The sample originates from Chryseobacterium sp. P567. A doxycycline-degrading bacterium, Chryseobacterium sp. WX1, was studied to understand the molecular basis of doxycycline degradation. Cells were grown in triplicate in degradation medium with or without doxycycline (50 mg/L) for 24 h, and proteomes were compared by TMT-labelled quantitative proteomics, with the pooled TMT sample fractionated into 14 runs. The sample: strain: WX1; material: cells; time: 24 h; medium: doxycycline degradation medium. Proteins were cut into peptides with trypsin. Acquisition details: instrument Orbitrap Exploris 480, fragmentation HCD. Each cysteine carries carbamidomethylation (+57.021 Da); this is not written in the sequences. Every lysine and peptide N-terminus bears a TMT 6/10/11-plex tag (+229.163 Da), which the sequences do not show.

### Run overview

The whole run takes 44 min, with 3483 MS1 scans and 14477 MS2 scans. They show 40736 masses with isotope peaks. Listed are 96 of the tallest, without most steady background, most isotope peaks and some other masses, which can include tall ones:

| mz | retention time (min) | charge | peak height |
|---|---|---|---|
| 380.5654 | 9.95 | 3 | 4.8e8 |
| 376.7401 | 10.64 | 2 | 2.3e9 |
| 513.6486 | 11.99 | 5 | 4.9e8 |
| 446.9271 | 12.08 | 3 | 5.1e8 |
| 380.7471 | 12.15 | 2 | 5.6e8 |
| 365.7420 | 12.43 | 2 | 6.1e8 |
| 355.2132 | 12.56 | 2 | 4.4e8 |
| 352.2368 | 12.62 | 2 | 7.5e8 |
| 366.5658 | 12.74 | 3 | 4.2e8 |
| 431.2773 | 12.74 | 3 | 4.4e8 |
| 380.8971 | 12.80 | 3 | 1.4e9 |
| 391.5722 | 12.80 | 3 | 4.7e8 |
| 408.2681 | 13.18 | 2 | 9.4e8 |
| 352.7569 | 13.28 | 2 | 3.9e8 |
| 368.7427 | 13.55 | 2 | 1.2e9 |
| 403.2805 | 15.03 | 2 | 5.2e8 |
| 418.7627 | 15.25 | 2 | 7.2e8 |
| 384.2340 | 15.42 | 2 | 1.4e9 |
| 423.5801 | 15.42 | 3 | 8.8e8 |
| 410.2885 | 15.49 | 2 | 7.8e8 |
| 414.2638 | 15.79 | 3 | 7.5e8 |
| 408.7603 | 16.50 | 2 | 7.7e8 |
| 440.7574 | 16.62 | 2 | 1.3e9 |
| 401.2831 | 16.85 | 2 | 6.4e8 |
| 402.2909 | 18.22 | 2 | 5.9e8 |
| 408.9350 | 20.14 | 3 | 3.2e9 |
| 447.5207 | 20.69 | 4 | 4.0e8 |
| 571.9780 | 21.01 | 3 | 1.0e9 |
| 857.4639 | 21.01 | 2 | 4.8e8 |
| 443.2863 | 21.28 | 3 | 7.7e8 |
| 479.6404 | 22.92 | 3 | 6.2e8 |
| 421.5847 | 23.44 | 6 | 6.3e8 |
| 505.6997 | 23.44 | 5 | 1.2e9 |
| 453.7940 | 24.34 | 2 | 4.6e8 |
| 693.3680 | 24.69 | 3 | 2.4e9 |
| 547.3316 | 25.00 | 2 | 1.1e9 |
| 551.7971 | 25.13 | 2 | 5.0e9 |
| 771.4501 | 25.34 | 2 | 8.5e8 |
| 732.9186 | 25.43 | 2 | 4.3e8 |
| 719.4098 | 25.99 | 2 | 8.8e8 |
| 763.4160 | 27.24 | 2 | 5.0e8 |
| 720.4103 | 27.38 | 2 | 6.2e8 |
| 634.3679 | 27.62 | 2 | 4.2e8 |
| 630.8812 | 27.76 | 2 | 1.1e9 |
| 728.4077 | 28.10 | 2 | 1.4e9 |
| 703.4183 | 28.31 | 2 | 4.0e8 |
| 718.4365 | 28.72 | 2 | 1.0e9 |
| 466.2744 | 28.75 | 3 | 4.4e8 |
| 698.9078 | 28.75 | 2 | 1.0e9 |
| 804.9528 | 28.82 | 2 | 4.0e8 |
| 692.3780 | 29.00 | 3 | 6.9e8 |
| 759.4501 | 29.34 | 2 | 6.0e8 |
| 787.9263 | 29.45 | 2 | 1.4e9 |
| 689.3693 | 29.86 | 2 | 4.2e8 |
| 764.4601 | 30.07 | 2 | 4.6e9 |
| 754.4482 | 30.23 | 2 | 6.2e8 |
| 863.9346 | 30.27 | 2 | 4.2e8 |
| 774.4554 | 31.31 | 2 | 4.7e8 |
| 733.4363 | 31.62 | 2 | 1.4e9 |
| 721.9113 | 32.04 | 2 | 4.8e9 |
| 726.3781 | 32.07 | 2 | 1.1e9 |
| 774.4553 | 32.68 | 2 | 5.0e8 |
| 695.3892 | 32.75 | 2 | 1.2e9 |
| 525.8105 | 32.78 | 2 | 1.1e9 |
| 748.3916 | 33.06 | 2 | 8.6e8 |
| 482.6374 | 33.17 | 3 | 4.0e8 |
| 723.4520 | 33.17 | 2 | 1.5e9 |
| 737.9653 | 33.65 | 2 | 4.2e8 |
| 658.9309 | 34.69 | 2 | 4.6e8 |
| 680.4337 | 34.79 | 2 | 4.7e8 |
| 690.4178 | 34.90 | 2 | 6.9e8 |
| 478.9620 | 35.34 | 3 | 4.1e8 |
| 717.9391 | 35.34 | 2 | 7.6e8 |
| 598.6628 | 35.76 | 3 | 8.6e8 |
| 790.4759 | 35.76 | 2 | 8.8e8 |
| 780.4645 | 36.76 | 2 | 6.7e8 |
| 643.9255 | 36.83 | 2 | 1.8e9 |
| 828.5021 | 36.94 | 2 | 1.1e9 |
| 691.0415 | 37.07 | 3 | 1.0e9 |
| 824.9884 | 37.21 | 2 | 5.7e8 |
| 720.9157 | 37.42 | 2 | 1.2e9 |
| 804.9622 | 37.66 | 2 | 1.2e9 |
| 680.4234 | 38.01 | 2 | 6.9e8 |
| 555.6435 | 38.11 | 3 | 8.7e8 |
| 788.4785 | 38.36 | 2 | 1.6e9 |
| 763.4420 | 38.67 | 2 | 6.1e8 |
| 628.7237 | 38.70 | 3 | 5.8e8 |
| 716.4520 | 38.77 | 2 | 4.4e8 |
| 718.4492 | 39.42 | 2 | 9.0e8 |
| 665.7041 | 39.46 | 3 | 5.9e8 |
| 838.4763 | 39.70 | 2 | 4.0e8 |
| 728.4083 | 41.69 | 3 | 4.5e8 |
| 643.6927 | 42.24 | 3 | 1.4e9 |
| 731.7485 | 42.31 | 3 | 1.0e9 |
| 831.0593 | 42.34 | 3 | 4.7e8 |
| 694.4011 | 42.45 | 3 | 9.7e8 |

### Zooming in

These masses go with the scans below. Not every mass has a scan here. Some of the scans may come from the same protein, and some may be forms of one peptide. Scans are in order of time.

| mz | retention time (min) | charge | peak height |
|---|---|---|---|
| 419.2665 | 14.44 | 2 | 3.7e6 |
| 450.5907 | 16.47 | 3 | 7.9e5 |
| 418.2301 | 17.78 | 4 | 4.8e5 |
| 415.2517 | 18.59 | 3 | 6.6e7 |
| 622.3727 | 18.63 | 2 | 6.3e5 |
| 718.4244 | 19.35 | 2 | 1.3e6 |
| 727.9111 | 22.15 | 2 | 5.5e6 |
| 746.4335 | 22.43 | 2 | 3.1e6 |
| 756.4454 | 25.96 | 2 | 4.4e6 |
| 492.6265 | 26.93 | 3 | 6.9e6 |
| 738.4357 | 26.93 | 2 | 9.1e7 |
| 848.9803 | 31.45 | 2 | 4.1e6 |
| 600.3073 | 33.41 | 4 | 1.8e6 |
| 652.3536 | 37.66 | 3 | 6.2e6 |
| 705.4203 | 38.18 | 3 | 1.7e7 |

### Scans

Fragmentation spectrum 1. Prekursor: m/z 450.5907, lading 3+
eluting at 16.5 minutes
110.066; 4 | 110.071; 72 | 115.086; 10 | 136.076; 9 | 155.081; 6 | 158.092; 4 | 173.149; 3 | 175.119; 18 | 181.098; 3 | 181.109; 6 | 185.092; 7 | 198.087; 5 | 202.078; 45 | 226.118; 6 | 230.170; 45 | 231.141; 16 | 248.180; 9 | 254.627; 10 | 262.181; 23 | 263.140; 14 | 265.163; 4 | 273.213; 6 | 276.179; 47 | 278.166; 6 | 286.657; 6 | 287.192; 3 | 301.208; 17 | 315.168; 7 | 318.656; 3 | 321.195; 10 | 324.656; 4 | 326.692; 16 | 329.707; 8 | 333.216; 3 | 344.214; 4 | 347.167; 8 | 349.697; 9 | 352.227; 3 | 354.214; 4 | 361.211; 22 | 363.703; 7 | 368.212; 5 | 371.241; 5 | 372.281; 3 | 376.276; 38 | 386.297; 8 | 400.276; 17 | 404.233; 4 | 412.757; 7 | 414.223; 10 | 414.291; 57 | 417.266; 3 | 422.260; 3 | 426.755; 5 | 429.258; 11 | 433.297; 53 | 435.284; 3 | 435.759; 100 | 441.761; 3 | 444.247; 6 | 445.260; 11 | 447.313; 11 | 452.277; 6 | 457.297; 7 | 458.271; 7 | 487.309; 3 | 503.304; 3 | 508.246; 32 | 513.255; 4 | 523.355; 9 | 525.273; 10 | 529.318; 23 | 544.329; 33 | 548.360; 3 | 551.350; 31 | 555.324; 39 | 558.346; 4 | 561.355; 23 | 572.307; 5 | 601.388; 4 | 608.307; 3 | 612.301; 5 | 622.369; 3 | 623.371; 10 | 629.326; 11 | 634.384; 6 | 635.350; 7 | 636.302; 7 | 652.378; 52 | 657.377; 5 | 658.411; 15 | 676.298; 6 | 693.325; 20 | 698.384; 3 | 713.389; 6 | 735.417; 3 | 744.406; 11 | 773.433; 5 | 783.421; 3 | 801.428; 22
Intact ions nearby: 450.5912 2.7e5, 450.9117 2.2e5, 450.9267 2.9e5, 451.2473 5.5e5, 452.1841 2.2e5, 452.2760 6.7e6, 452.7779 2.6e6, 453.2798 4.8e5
Suggested sequence: ALHM(ox)PPSPVR (confidence 99%)
Source protein: Pyridoxal phosphate-dependent aminotransferase (EG352_11195, A0AAD0YW12, Chryseobacterium indologenes)
Identified fragments: immonium H = 110.071; y1-NH3 = 158.092; y1 = 175.119; intact tag = 230.170; a1 = 273.213; b3^2 = 276.179; y5^2 = 278.166; b1 = 301.208; y6^2 = 326.692; b4^2 = 349.697; y3-NH3 = 354.214; y3 = 371.241; a2 = 386.297; b2 = 414.291; p-CH4SO^3 = 429.258; y4 = 458.271; a3 = 523.355; b3 = 551.350; y5 = 555.324; b4-CH4SO = 634.384; y6-NH3 = 635.350; y6 = 652.378; b4 = 698.384; y7-CH4SO = 735.417

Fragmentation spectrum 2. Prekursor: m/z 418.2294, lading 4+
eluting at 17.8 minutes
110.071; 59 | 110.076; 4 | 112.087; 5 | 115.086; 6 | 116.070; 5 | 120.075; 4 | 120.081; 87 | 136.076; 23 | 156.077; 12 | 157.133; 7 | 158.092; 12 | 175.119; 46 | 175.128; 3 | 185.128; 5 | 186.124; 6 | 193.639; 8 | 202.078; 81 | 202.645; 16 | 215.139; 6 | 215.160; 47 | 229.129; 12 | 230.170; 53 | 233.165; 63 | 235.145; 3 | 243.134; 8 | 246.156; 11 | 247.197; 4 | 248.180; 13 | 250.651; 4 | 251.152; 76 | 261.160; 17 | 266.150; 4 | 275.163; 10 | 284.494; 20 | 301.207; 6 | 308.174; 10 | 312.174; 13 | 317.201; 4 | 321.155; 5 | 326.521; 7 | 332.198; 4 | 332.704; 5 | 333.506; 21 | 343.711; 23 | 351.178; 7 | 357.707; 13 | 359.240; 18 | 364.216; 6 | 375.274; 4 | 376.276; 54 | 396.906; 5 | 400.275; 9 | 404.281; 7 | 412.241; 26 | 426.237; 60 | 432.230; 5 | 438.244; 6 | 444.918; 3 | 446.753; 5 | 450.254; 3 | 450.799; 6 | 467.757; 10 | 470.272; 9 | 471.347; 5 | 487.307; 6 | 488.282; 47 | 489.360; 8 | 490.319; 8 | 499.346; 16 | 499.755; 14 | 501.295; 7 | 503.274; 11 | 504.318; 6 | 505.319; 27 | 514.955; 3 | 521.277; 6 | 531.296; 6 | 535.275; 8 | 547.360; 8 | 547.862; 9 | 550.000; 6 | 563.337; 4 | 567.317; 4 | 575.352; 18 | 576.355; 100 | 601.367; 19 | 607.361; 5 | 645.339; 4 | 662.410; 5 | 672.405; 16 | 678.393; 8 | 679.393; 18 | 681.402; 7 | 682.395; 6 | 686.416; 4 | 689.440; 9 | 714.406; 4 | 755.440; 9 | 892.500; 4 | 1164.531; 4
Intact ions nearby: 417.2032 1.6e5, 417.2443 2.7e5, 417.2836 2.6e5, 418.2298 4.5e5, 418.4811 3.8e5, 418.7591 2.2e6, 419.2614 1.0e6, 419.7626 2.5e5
Suggested sequence: RN(deam)NVHM(ox)AIEIAR (confidence 98%)
Source protein: glutaryl-CoA dehydrogenase (ETF) (EU348_21360, A0A411DTB2, Chryseobacterium indologenes)
Identified fragments: immonium H = 110.071; immonium R-NH3 = 112.087; y1-NH3 = 158.092; y1 = 175.119; b1^2 = 193.639; y2-NH3 = 229.129; intact tag = 230.170; y2 = 246.156; b2^2 = 251.152; b5^3 = 284.494; b3^2 = 308.174; b6^3 = 333.506; int(NVH) = 351.178; b4^2 = 357.707; y3 = 359.240; b5^2 = 426.237; y4-H2O = 470.272; y4 = 488.282; b6^2 = 499.755; b2 = 501.295; b7^2 = 535.275; y5 = 601.367; y6 = 672.405; a4 = 686.416; b4 = 714.406; y7-CH4SO = 755.440; y8-CH4SO = 892.500

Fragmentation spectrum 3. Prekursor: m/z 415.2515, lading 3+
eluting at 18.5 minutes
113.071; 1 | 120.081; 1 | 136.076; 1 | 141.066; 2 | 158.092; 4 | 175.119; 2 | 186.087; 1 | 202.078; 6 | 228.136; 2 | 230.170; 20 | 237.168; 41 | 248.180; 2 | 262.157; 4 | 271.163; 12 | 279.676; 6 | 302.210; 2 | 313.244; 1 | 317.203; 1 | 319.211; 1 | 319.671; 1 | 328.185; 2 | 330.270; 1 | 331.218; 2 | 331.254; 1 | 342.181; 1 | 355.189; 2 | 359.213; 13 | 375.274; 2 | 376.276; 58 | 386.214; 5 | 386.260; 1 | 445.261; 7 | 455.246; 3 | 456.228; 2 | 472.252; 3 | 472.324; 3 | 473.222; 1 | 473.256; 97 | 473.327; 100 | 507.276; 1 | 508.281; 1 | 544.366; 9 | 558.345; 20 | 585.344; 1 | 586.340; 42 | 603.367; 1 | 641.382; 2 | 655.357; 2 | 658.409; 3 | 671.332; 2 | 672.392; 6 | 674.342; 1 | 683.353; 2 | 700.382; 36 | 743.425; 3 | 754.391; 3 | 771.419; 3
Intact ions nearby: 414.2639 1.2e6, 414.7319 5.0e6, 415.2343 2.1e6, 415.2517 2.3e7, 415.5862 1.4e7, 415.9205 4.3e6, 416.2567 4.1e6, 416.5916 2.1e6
Suggested sequence: ENINAPK (confidence 99%)
Source protein: TerD family protein (EU348_14690, A0A411DPR9, Chryseobacterium indologenes)
Identified fragments: int(NA-CO) = 158.092; int(NA) = 186.087; int(NI) = 228.136; intact tag = 230.170; y2^2 = 237.168; a1 = 331.218; b1 = 359.213; y1 = 376.276; a2 = 445.261; b2-H2O = 455.246; b2-NH3 = 456.228; b2 = 473.256; y2 = 473.327; y3 = 544.366; a3 = 558.345; b3 = 586.340; y4-NH3 = 641.382; y4 = 658.409; a4 = 672.392; b4-NH3 = 683.353; b4 = 700.382; a5 = 743.425; b5-NH3 = 754.391; b5 = 771.419

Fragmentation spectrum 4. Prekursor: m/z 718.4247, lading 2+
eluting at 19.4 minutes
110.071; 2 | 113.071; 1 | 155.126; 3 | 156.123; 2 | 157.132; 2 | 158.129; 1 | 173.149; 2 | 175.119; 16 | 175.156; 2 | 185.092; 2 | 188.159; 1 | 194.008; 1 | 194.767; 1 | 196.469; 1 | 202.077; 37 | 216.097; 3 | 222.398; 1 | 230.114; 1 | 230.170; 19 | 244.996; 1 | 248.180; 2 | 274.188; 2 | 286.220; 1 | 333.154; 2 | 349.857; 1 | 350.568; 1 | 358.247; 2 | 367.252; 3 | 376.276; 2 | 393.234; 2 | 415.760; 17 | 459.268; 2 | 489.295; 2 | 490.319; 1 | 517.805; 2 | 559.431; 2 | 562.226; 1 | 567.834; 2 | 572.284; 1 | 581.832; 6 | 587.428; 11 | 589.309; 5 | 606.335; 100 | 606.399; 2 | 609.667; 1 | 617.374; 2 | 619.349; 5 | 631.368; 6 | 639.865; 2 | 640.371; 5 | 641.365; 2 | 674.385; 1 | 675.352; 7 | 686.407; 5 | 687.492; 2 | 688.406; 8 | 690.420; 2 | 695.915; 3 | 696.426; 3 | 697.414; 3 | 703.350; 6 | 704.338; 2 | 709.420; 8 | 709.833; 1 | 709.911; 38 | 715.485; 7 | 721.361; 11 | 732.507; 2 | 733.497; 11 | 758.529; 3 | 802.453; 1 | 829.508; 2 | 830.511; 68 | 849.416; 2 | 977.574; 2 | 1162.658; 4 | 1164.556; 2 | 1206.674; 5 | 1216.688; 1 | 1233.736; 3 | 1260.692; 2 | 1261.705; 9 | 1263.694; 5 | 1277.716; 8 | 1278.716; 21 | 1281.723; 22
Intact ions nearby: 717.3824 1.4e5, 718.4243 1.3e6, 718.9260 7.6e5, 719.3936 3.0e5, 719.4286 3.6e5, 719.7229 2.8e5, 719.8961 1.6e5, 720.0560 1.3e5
Suggested sequence: KQN(deam)FGQVR (confidence 99%)
Source protein: TerD family protein (EU348_14690, A0A411DPR9, Chryseobacterium indologenes)
Identified fragments: y1 = 175.119; intact tag = 230.170; y2 = 274.188; int(FGQ) = 333.154; y4 = 459.268; b4^2 = 489.295; b5^2 = 517.805; a1 = 559.431; b6^2 = 581.832; b1 = 587.428; y5-NH3 = 589.309; y5 = 606.335; b7^2 = 631.368; a2 = 687.492; y6-NH3 = 704.338; p-H2O^2 = 709.420; p-NH3^2 = 709.911; b2 = 715.485; y6 = 721.361; b3 = 830.511; y7 = 849.416; b4 = 977.574; b6 = 1162.658

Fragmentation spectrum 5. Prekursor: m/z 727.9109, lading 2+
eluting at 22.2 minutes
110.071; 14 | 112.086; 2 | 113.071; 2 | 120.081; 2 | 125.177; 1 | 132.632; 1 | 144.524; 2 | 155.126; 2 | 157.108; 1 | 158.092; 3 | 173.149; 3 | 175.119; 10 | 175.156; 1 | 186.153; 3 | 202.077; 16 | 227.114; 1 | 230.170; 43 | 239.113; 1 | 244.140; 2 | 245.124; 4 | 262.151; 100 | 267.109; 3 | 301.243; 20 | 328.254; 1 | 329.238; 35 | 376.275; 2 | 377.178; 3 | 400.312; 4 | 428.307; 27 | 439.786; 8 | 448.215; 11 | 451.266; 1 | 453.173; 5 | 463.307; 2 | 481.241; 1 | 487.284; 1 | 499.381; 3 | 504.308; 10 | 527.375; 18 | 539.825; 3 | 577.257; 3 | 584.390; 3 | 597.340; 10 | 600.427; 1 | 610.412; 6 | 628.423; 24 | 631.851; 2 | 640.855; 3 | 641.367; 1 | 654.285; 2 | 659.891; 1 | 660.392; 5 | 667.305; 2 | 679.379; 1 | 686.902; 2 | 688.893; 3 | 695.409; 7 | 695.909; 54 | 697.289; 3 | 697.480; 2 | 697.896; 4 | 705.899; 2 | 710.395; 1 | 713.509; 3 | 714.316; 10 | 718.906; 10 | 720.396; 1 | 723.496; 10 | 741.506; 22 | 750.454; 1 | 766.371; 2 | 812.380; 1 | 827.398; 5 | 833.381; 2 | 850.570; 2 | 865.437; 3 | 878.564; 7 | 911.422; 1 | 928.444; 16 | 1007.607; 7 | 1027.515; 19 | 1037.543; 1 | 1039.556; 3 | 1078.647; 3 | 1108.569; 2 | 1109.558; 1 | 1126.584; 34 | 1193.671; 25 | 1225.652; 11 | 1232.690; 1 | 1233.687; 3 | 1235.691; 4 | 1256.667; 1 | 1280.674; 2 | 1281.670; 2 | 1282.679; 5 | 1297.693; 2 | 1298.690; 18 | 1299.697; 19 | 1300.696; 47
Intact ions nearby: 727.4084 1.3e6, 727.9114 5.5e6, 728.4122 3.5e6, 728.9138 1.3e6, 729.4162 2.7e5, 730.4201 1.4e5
Suggested sequence: VVVTIHEADSR (confidence 99%)
Source protein: TerD family protein (EU348_14690, A0A411DPR9, Chryseobacterium indologenes)
Identified fragments: immonium H = 110.071; immonium R-NH3 = 112.086; y1-H2O = 157.108; y1-NH3 = 158.092; y1 = 175.119; intact tag = 230.170; int(HE-CO) = 239.113; y2-H2O = 244.140; y2-NH3 = 245.124; y2 = 262.151; int(HE) = 267.109; a1 = 301.243; b1 = 329.238; y3 = 377.178; a2 = 400.312; b2 = 428.307; b6^2 = 439.786; y4 = 448.215; int(VTIH) = 451.266; int(HEAD) = 453.173; int(TIHE) = 481.241; a3 = 499.381; b7^2 = 504.308; b3 = 527.375; b8^2 = 539.825; y5 = 577.257; b9^2 = 597.340; a4 = 600.427; b4-H2O = 610.412; b4 = 628.423; b10-H2O^2 = 631.851; b10^2 = 640.855; y6-NH3 = 697.289; a5 = 713.509; y6 = 714.316; p-H2O^2 = 718.906; b5-H2O = 723.496; b5 = 741.506; y7 = 827.398; a6 = 850.570; b6 = 878.564; y8-NH3 = 911.422; y8 = 928.444; b7 = 1007.607; y9 = 1027.515; b8 = 1078.647; y10-H2O = 1108.569; y10-NH3 = 1109.558; y10 = 1126.584; b9 = 1193.671

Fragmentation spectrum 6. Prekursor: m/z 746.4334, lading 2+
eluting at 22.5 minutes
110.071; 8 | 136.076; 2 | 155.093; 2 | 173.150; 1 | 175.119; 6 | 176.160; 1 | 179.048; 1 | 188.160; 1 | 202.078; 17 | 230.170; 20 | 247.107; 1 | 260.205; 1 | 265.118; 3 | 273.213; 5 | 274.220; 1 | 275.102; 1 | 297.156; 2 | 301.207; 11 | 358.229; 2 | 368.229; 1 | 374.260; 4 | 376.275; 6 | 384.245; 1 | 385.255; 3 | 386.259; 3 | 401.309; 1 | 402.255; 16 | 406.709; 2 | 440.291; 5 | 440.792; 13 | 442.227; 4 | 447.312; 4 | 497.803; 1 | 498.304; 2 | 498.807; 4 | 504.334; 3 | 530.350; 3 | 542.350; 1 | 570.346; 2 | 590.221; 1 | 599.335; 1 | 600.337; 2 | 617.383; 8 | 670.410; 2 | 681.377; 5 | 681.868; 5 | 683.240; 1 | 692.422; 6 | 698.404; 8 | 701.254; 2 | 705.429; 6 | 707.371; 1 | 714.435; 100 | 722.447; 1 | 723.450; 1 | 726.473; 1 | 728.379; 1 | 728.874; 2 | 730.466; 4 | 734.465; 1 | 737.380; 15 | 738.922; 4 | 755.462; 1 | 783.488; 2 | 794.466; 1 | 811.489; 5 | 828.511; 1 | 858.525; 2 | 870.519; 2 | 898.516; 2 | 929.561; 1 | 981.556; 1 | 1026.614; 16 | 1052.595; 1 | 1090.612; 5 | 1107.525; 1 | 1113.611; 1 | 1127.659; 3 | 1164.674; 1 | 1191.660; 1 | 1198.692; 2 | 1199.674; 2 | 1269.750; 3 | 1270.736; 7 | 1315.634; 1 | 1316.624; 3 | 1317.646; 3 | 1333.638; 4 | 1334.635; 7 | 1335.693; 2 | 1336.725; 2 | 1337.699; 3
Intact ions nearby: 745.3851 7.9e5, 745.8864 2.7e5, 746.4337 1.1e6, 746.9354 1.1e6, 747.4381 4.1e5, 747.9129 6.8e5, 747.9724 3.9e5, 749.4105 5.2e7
Suggested sequence: ATPAQISM(ox)AK (confidence 99%)
Source protein: glutaryl-CoA dehydrogenase (ETF) (EU348_21360, A0A411DTB2, Chryseobacterium indologenes)
Identified fragments: intact tag = 230.170; a1 = 273.213; b1 = 301.207; a2 = 374.260; y1 = 376.275; b2-H2O = 384.245; b2 = 402.255; y2 = 447.312; y3-CH4SO = 530.350; a4 = 542.350; b4 = 570.346; y4-CH4SO = 617.383; a5 = 670.410; y4 = 681.377; b5 = 698.404; p-CH4SO^2 = 714.435; y5-CH4SO = 730.466; a6 = 783.488; y5 = 794.466; b6 = 811.489; y6-CH4SO = 858.525; a7 = 870.519; b7 = 898.516; y7-CH4SO = 929.561; b8-CH4SO = 981.556; y8-CH4SO = 1026.614; b9-CH4SO = 1052.595; y8 = 1090.612; y9-CH4SO = 1127.659; y9 = 1191.660

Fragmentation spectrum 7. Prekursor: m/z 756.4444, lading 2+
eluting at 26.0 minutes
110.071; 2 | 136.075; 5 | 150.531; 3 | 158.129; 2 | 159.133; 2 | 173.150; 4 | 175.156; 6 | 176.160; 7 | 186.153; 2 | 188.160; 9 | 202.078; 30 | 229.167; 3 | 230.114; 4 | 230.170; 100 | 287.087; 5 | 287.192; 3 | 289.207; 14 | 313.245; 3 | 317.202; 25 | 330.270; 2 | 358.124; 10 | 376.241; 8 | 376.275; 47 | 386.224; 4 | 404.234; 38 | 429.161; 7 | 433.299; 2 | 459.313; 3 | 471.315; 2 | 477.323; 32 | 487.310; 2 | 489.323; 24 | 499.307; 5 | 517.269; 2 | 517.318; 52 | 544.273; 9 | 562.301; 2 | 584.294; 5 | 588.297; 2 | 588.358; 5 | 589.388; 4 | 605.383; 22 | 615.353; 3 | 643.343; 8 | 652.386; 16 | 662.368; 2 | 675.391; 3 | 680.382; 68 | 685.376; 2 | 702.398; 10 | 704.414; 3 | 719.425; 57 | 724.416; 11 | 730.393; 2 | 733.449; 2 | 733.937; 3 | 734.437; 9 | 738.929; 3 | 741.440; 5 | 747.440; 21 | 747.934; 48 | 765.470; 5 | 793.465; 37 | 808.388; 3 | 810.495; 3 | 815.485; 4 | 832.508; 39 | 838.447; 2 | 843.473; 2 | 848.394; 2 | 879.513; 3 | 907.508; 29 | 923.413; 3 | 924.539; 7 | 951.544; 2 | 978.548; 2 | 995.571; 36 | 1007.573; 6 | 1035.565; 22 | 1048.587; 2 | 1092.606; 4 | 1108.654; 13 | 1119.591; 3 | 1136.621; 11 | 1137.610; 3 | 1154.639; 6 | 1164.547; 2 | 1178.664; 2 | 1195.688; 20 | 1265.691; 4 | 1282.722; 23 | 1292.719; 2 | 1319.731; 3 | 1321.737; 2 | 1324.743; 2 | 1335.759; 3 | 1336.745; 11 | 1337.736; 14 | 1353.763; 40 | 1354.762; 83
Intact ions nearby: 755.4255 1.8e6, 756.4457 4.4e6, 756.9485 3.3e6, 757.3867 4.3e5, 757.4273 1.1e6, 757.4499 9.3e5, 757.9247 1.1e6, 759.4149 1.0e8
Suggested sequence: SSLYLNQTK (confidence 99%)
Source protein: tRNA(Ile)-lysidine synthase (tilS, A0A411DHY4, Chryseobacterium indologenes)
Identified fragments: immonium Y = 136.075; int(QT) = 230.114; intact tag = 230.170; a1 = 289.207; b1 = 317.202; a2 = 376.241; y1 = 376.275; b2-H2O = 386.224; b2 = 404.234; y2-H2O = 459.313; y2 = 477.323; a3 = 489.323; b3-H2O = 499.307; b3 = 517.318; y3-NH3 = 588.358; y3 = 605.383; a4 = 652.386; b4-H2O = 662.368; b4 = 680.382; y4-NH3 = 702.398; y4 = 719.425; p-H2O^2 = 747.440; p-NH3^2 = 747.934; a5 = 765.470; b5 = 793.465; y5-NH3 = 815.485; y5 = 832.508; a6 = 879.513; b6 = 907.508; y6-NH3 = 978.548; y6 = 995.571; a7 = 1007.573; b7 = 1035.565; y7 = 1108.654; b8-NH3 = 1119.591; b8 = 1136.621; y8-NH3 = 1178.664; y8 = 1195.688

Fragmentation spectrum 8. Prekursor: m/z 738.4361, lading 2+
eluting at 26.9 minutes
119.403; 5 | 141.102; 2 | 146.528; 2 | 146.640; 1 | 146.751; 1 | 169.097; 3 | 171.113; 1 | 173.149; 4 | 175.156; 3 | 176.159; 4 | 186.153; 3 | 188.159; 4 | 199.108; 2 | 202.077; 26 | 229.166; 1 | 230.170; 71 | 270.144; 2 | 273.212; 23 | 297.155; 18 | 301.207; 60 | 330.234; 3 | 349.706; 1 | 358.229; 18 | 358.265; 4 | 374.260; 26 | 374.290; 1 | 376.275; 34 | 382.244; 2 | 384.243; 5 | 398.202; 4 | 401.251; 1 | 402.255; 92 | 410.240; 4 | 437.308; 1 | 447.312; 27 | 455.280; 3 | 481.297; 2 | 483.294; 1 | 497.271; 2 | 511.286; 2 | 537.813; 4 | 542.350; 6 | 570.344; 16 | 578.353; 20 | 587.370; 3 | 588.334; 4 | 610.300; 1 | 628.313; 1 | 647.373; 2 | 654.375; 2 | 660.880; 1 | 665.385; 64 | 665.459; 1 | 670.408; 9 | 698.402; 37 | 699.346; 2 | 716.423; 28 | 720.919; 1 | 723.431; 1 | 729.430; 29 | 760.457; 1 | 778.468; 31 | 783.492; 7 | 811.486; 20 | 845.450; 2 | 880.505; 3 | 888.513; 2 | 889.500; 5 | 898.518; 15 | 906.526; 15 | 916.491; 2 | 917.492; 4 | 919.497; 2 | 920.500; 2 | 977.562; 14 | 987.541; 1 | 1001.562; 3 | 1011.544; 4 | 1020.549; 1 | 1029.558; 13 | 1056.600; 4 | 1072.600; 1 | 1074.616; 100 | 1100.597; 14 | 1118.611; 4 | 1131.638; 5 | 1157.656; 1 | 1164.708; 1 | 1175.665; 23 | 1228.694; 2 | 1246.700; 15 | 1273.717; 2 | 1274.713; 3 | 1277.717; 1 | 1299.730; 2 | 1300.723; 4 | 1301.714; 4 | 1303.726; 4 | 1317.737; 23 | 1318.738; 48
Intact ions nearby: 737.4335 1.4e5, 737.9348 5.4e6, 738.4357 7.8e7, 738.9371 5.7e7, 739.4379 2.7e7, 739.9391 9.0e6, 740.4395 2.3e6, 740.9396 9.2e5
Relative to scan 6, the neutral mass is about 15.99 Da lighter. The peaks in common include that scan's b1, b2, b4, b5, b6, b7, y1 and y2. Moved by the same mass: scan 6's y4 to 665.385, y5 to 778.468, y8 to 1074.616, y9 to 1175.665.
Suggested sequence: ATPAQISMAK (confidence 99%)
Source protein: glutaryl-CoA dehydrogenase (ETF) (EU348_21360, A0A411DTB2, Chryseobacterium indologenes)
Identified fragments: int(PA-CO) = 141.102; int(PA) = 169.097; int(TP-CO) = 171.113; int(TP) = 199.108; intact tag = 230.170; int(TPA) = 270.144; a1 = 273.212; int(PAQ) = 297.155; b1 = 301.207; y1-H2O = 358.265; a2 = 374.260; y1 = 376.275; b2-H2O = 384.243; int(TPAQ) = 398.202; b2 = 402.255; int(PAQI) = 410.240; y2 = 447.312; b3-H2O = 481.297; int(PAQIS) = 497.271; y8^2 = 537.813; a4 = 542.350; b4 = 570.344; y3 = 578.353; y9^2 = 588.334; int(PAQISM) = 628.313; y4-H2O = 647.373; y4 = 665.385; a5 = 670.408; b5 = 698.402; p-H2O^2 = 729.430; y5-H2O = 760.457; y5 = 778.468; a6 = 783.492; b6 = 811.486; b7-H2O = 880.505; y6-H2O = 888.513; y6-NH3 = 889.500; b7 = 898.518; y6 = 906.526; y7 = 977.562; a8 = 1001.562; b8-H2O = 1011.544; b8 = 1029.558; y8-H2O = 1056.600; a9 = 1072.600; y8 = 1074.616; b9 = 1100.597; y9-H2O = 1157.656; y9 = 1175.665

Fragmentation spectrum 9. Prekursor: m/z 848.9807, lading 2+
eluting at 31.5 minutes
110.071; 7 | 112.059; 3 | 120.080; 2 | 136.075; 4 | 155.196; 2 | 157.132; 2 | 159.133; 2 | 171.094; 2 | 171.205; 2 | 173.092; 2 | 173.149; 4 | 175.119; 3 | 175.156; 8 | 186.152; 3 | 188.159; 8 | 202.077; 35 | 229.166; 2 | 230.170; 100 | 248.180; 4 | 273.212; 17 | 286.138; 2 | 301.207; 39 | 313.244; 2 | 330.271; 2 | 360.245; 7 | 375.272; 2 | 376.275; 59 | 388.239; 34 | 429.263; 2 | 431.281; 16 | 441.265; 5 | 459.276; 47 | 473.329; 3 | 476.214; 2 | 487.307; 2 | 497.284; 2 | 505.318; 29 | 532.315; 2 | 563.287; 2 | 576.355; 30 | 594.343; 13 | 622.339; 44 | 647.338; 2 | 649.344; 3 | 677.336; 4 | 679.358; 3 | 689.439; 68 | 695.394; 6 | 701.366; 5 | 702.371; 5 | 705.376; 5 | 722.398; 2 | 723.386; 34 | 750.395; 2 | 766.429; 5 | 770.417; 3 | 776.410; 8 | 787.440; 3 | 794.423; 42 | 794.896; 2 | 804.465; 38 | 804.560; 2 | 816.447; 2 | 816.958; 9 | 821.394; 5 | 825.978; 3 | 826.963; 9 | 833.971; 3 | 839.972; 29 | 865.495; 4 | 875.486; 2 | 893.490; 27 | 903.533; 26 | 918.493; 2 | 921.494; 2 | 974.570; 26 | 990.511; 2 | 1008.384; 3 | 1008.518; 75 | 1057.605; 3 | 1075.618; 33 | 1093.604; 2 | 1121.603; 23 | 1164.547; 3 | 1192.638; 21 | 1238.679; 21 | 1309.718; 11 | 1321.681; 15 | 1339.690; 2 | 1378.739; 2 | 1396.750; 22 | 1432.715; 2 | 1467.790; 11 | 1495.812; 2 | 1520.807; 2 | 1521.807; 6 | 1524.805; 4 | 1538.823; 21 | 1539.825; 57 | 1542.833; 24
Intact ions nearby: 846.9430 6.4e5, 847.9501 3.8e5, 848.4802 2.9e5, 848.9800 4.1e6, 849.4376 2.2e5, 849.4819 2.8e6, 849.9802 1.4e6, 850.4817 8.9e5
Suggested sequence: ASAYTAVDLAEK (confidence 99%)
Source protein: dTDP-4-dehydrorhamnose reductase (rfbD, A0A411DNR5, Chryseobacterium indologenes)
Identified fragments: immonium Y = 136.075; int(TA) = 173.092; intact tag = 230.170; a1 = 273.212; int(AVD) = 286.138; b1 = 301.207; a2 = 360.245; y1 = 376.275; b2 = 388.239; a3 = 431.281; b3-H2O = 441.265; b3 = 459.276; y2-H2O = 487.307; y2 = 505.318; y3 = 576.355; a4 = 594.343; b4 = 622.339; y4 = 689.439; a5 = 695.394; b5-H2O = 705.376; b5 = 723.386; a6 = 766.429; b6-H2O = 776.410; y5-NH3 = 787.440; b6 = 794.423; y5 = 804.465; p-H2O^2 = 839.972; a7 = 865.495; b7-H2O = 875.486; b7 = 893.490; y6 = 903.533; y7 = 974.570; b8-H2O = 990.511; b8 = 1008.518; y8-H2O = 1057.605; y8 = 1075.618; a9 = 1093.604; b9 = 1121.603; b10 = 1192.638; y9 = 1238.679; y10 = 1309.718; b11 = 1321.681; y11-H2O = 1378.739; y11 = 1396.750

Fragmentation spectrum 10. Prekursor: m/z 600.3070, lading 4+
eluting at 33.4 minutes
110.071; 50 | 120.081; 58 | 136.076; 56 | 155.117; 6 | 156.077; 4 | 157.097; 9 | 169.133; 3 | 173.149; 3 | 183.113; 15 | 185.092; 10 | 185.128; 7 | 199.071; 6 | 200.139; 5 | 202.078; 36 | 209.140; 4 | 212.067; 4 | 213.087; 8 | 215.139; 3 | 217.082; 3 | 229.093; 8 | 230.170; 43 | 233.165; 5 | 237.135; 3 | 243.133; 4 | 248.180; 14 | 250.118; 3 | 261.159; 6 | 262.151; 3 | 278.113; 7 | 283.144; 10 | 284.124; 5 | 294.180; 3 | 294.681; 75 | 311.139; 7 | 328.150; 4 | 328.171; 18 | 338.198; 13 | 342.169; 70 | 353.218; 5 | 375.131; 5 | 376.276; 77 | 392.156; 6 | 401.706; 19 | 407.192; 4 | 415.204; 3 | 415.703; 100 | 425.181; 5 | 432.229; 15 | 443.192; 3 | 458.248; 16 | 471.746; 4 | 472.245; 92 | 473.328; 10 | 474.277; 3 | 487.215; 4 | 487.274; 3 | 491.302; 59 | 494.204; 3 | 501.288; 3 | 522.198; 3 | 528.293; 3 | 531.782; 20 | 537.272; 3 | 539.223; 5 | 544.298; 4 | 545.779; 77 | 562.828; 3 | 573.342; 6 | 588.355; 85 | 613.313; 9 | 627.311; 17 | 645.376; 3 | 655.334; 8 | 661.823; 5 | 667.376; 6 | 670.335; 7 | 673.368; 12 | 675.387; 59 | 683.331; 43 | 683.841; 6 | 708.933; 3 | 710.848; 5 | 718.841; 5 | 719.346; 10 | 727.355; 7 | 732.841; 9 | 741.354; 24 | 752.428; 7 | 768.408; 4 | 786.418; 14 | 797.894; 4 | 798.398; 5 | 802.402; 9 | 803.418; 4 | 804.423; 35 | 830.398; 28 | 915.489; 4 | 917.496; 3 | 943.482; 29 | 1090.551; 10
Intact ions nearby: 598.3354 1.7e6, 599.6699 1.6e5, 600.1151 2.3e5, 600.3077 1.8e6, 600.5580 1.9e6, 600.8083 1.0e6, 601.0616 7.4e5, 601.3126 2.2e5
Suggested sequence: SDNHFIFYNNLESPDK (confidence 99%)
Source protein: TerD family protein (EU348_14690, A0A411DPR9, Chryseobacterium indologenes)
Identified fragments: immonium H = 110.071; immonium F = 120.081; immonium Y = 136.076; int(SP-CO) = 157.097; int(SP) = 185.092; int(ES-H2O) = 199.071; int(PD) = 213.087; int(LE-CO) = 215.139; int(ES) = 217.082; int(NN) = 229.093; intact tag = 230.170; int(FI-CO) = 233.165; int(LE) = 243.133; int(YN-CO) = 250.118; int(FI) = 261.159; int(YN) = 278.113; int(FY-CO) = 283.144; y3^2 = 294.681; int(FY) = 311.139; y4^2 = 338.198; b4^2 = 342.169; y1 = 376.276; int(YNN) = 392.156; b5-NH3^2 = 407.192; b5^2 = 415.703; int(FYN) = 425.181; b2 = 432.229; b6^2 = 472.245; y2-NH3 = 474.277; y2 = 491.302; int(FYNN) = 539.223; b7^2 = 545.779; y3 = 588.355; b8^2 = 627.311; a4 = 655.334; y4 = 675.387; b4 = 683.331; b10-NH3^2 = 732.841; b10^2 = 741.354; y5-H2O = 786.418; b11^2 = 797.894; b11^2 M+1 = 798.398; a5 = 802.402; y5 = 804.423; b5 = 830.398; a6 = 915.489; b6 = 943.482; b7 = 1090.551

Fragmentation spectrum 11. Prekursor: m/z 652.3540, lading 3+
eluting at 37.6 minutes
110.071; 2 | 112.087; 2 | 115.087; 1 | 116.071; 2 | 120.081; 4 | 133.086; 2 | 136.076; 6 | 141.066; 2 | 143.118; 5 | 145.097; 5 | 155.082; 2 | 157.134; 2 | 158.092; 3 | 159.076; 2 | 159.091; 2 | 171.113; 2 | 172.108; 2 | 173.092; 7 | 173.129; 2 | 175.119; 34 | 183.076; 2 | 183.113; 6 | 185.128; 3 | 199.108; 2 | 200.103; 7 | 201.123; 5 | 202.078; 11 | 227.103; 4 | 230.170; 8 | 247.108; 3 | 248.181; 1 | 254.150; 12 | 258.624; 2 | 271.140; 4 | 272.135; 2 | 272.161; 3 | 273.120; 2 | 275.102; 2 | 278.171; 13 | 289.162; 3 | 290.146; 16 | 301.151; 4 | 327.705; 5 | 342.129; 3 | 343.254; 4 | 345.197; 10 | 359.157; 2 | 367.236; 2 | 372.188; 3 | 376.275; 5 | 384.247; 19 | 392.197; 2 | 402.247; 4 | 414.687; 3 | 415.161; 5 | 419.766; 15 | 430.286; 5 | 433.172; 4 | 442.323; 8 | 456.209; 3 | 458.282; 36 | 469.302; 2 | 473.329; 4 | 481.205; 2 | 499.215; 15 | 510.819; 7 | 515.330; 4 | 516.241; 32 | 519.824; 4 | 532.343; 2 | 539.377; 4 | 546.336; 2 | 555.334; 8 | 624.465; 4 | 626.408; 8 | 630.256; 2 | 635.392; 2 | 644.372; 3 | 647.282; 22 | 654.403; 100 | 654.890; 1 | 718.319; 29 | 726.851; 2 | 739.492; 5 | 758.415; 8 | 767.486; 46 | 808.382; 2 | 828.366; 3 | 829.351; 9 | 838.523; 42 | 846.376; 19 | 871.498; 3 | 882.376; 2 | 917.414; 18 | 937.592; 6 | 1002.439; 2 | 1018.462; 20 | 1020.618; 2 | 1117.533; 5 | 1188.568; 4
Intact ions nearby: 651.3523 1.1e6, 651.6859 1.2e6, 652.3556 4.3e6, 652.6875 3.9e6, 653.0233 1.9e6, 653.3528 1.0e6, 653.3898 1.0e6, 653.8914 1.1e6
Suggested sequence: DIPVIAVTAQAMPEDR (confidence 99%)
Source protein: Response regulator (EG352_05670, A0AAD1DUZ2, Chryseobacterium indologenes)
Identified fragments: immonium R-NH3 = 112.087; int(AV-CO) = 143.118; int(TA-CO) = 145.097; int(TA-H2O) = 155.082; int(IA-CO) = 157.134; y1-NH3 = 158.092; int(AV) = 171.113; int(AQ-CO) = 172.108; int(TA) = 173.092; int(VT-CO) = 173.129; y1 = 175.119; int(VT-H2O) = 183.113; int(IA) = 185.128; int(PE-CO) = 199.108; int(AQ) = 200.103; int(VT) = 201.123; int(PE) = 227.103; intact tag = 230.170; int(AVT-H2O) = 254.150; y4^2 = 258.624; int(AQA) = 271.140; y2-H2O = 272.135; int(AVT) = 272.161; y2-NH3 = 273.120; y2 = 290.146; int(TAQ) = 301.151; int(PED) = 342.129; b1 = 345.197; int(TAQA) = 372.188; y7-H2O^2 = 414.687; a2 = 430.286; b2 = 458.282; y4-NH3 = 499.215; y4 = 516.241; b3 = 555.334; a4 = 626.408; y5-NH3 = 630.256; y5 = 647.282; b4 = 654.403; y6 = 718.319; a5 = 739.492; b5 = 767.486; y7-H2O = 828.366; y7-NH3 = 829.351; b6 = 838.523; y7 = 846.376; y8 = 917.414; b7 = 937.592; y9 = 1018.462; y10 = 1117.533; y11 = 1188.568

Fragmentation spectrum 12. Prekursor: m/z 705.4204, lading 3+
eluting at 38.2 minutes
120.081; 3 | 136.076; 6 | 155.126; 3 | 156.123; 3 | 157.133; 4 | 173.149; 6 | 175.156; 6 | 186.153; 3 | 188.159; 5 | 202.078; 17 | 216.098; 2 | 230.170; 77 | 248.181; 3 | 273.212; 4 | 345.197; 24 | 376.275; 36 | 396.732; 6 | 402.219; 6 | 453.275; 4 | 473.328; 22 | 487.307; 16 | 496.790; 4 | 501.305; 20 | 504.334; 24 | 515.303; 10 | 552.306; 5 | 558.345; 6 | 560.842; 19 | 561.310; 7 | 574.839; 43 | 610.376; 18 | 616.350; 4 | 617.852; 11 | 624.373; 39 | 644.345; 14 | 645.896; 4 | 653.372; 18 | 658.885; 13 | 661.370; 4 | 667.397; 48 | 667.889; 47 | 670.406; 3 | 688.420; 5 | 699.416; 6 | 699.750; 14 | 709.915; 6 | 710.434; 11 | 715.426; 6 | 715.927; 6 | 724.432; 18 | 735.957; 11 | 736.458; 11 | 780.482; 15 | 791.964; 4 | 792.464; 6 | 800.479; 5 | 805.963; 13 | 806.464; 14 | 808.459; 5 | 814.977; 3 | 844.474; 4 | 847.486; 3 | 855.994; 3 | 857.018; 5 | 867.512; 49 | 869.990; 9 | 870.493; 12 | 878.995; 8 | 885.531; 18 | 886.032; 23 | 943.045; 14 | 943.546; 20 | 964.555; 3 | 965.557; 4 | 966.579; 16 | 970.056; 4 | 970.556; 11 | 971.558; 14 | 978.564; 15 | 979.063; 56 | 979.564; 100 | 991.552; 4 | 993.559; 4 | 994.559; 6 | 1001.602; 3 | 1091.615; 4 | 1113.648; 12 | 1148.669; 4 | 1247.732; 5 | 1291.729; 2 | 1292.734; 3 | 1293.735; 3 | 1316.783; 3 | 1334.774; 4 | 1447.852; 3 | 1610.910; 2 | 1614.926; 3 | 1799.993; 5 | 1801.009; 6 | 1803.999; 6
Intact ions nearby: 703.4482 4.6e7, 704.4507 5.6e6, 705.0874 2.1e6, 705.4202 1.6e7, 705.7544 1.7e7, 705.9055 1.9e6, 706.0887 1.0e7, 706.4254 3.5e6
Suggested sequence: DGLEKFVSIYQK (confidence 99%)
Source protein: TerD family protein (EU348_14690, A0A411DPR9, Chryseobacterium indologenes)
Identified fragments: immonium F = 120.081; immonium Y = 136.076; intact tag = 230.170; b1 = 345.197; y1 = 376.275; b2 = 402.219; a3 = 487.307; b5^2 = 501.305; y2 = 504.334; b3 = 515.303; b6^2 = 574.839; a4 = 616.350; b7^2 = 624.373; b4 = 644.345; b8-H2O^2 = 658.885; y3 = 667.397; b8^2 = 667.889; p-H2O^3 = 699.416; p-NH3^3 = 699.750; b9-H2O^2 = 715.426; b9-H2O^2 M+1 = 715.927; b9^2 = 724.432; y8^2 = 735.957; y8^2 M+1 = 736.458; y4 = 780.482; y9-NH3^2 = 791.964; y9-NH3^2 M+1 = 792.464; y9^2 = 800.479; b10^2 = 805.963; b10^2 M+1 = 806.464; y10^2 = 857.018; y5 = 867.512; b11^2 = 869.990; b11^2 M+1 = 870.493; y11^2 = 885.531; y11^2 M+1 = 886.032; y6 = 966.579; b5 = 1001.602; y7 = 1113.648; b6 = 1148.669; b7 = 1247.732; b8 = 1334.774; b9 = 1447.852; b10 = 1610.910

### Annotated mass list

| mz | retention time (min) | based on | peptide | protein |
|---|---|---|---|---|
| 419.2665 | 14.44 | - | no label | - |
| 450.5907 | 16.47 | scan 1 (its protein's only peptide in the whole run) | ALHM(ox)PPSPVR | Pyridoxal phosphate-dependent aminotransferase (A0AAD0YW12) (rests on one peptide) |
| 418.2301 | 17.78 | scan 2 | RN(deam)NVHM(ox)AIEIAR | glutaryl-CoA dehydrogenase (ETF) (A0A411DTB2) |
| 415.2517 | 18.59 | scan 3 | ENINAPK | TerD family protein (A0A411DPR9) |
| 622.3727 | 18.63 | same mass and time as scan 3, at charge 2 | ENINAPK | TerD family protein (A0A411DPR9) |
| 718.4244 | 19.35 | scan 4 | KQN(deam)FGQVR | TerD family protein (A0A411DPR9) |
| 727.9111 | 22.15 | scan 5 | VVVTIHEADSR | TerD family protein (A0A411DPR9) |
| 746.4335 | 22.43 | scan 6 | ATPAQISM(ox)AK | glutaryl-CoA dehydrogenase (ETF) (A0A411DTB2) |
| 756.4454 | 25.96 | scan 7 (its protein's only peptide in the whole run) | SSLYLNQTK | tilS (rests on one peptide) |
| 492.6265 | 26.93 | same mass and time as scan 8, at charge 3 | ATPAQISMAK | glutaryl-CoA dehydrogenase (ETF) (A0A411DTB2) |
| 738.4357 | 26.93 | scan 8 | ATPAQISMAK | glutaryl-CoA dehydrogenase (ETF) (A0A411DTB2) |
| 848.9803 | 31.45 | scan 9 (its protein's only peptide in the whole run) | ASAYTAVDLAEK | rfbD (rests on one peptide) |
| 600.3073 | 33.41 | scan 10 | SDNHFIFYNNLESPDK | TerD family protein (A0A411DPR9) |
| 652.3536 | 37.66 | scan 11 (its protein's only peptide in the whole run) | DIPVIAVTAQAMPEDR | Response regulator (A0AAD1DUZ2) (rests on one peptide) |
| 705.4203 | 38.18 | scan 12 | DGLEKFVSIYQK | TerD family protein (A0A411DPR9) |

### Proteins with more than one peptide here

- Scans 2, 6 and 8: 2 peptides of glutaryl-CoA dehydrogenase (ETF) (EU348_21360, A0A411DTB2, Chryseobacterium indologenes). These scans cover residues 320-341 of its 392 residues.
- Scans 3, 4, 5, 10 and 12: 5 peptides of TerD family protein (EU348_14690, A0A411DPR9, Chryseobacterium indologenes). These scans cover residues 11-17, 52-67, 103-121 and 174-185 of its 185 residues.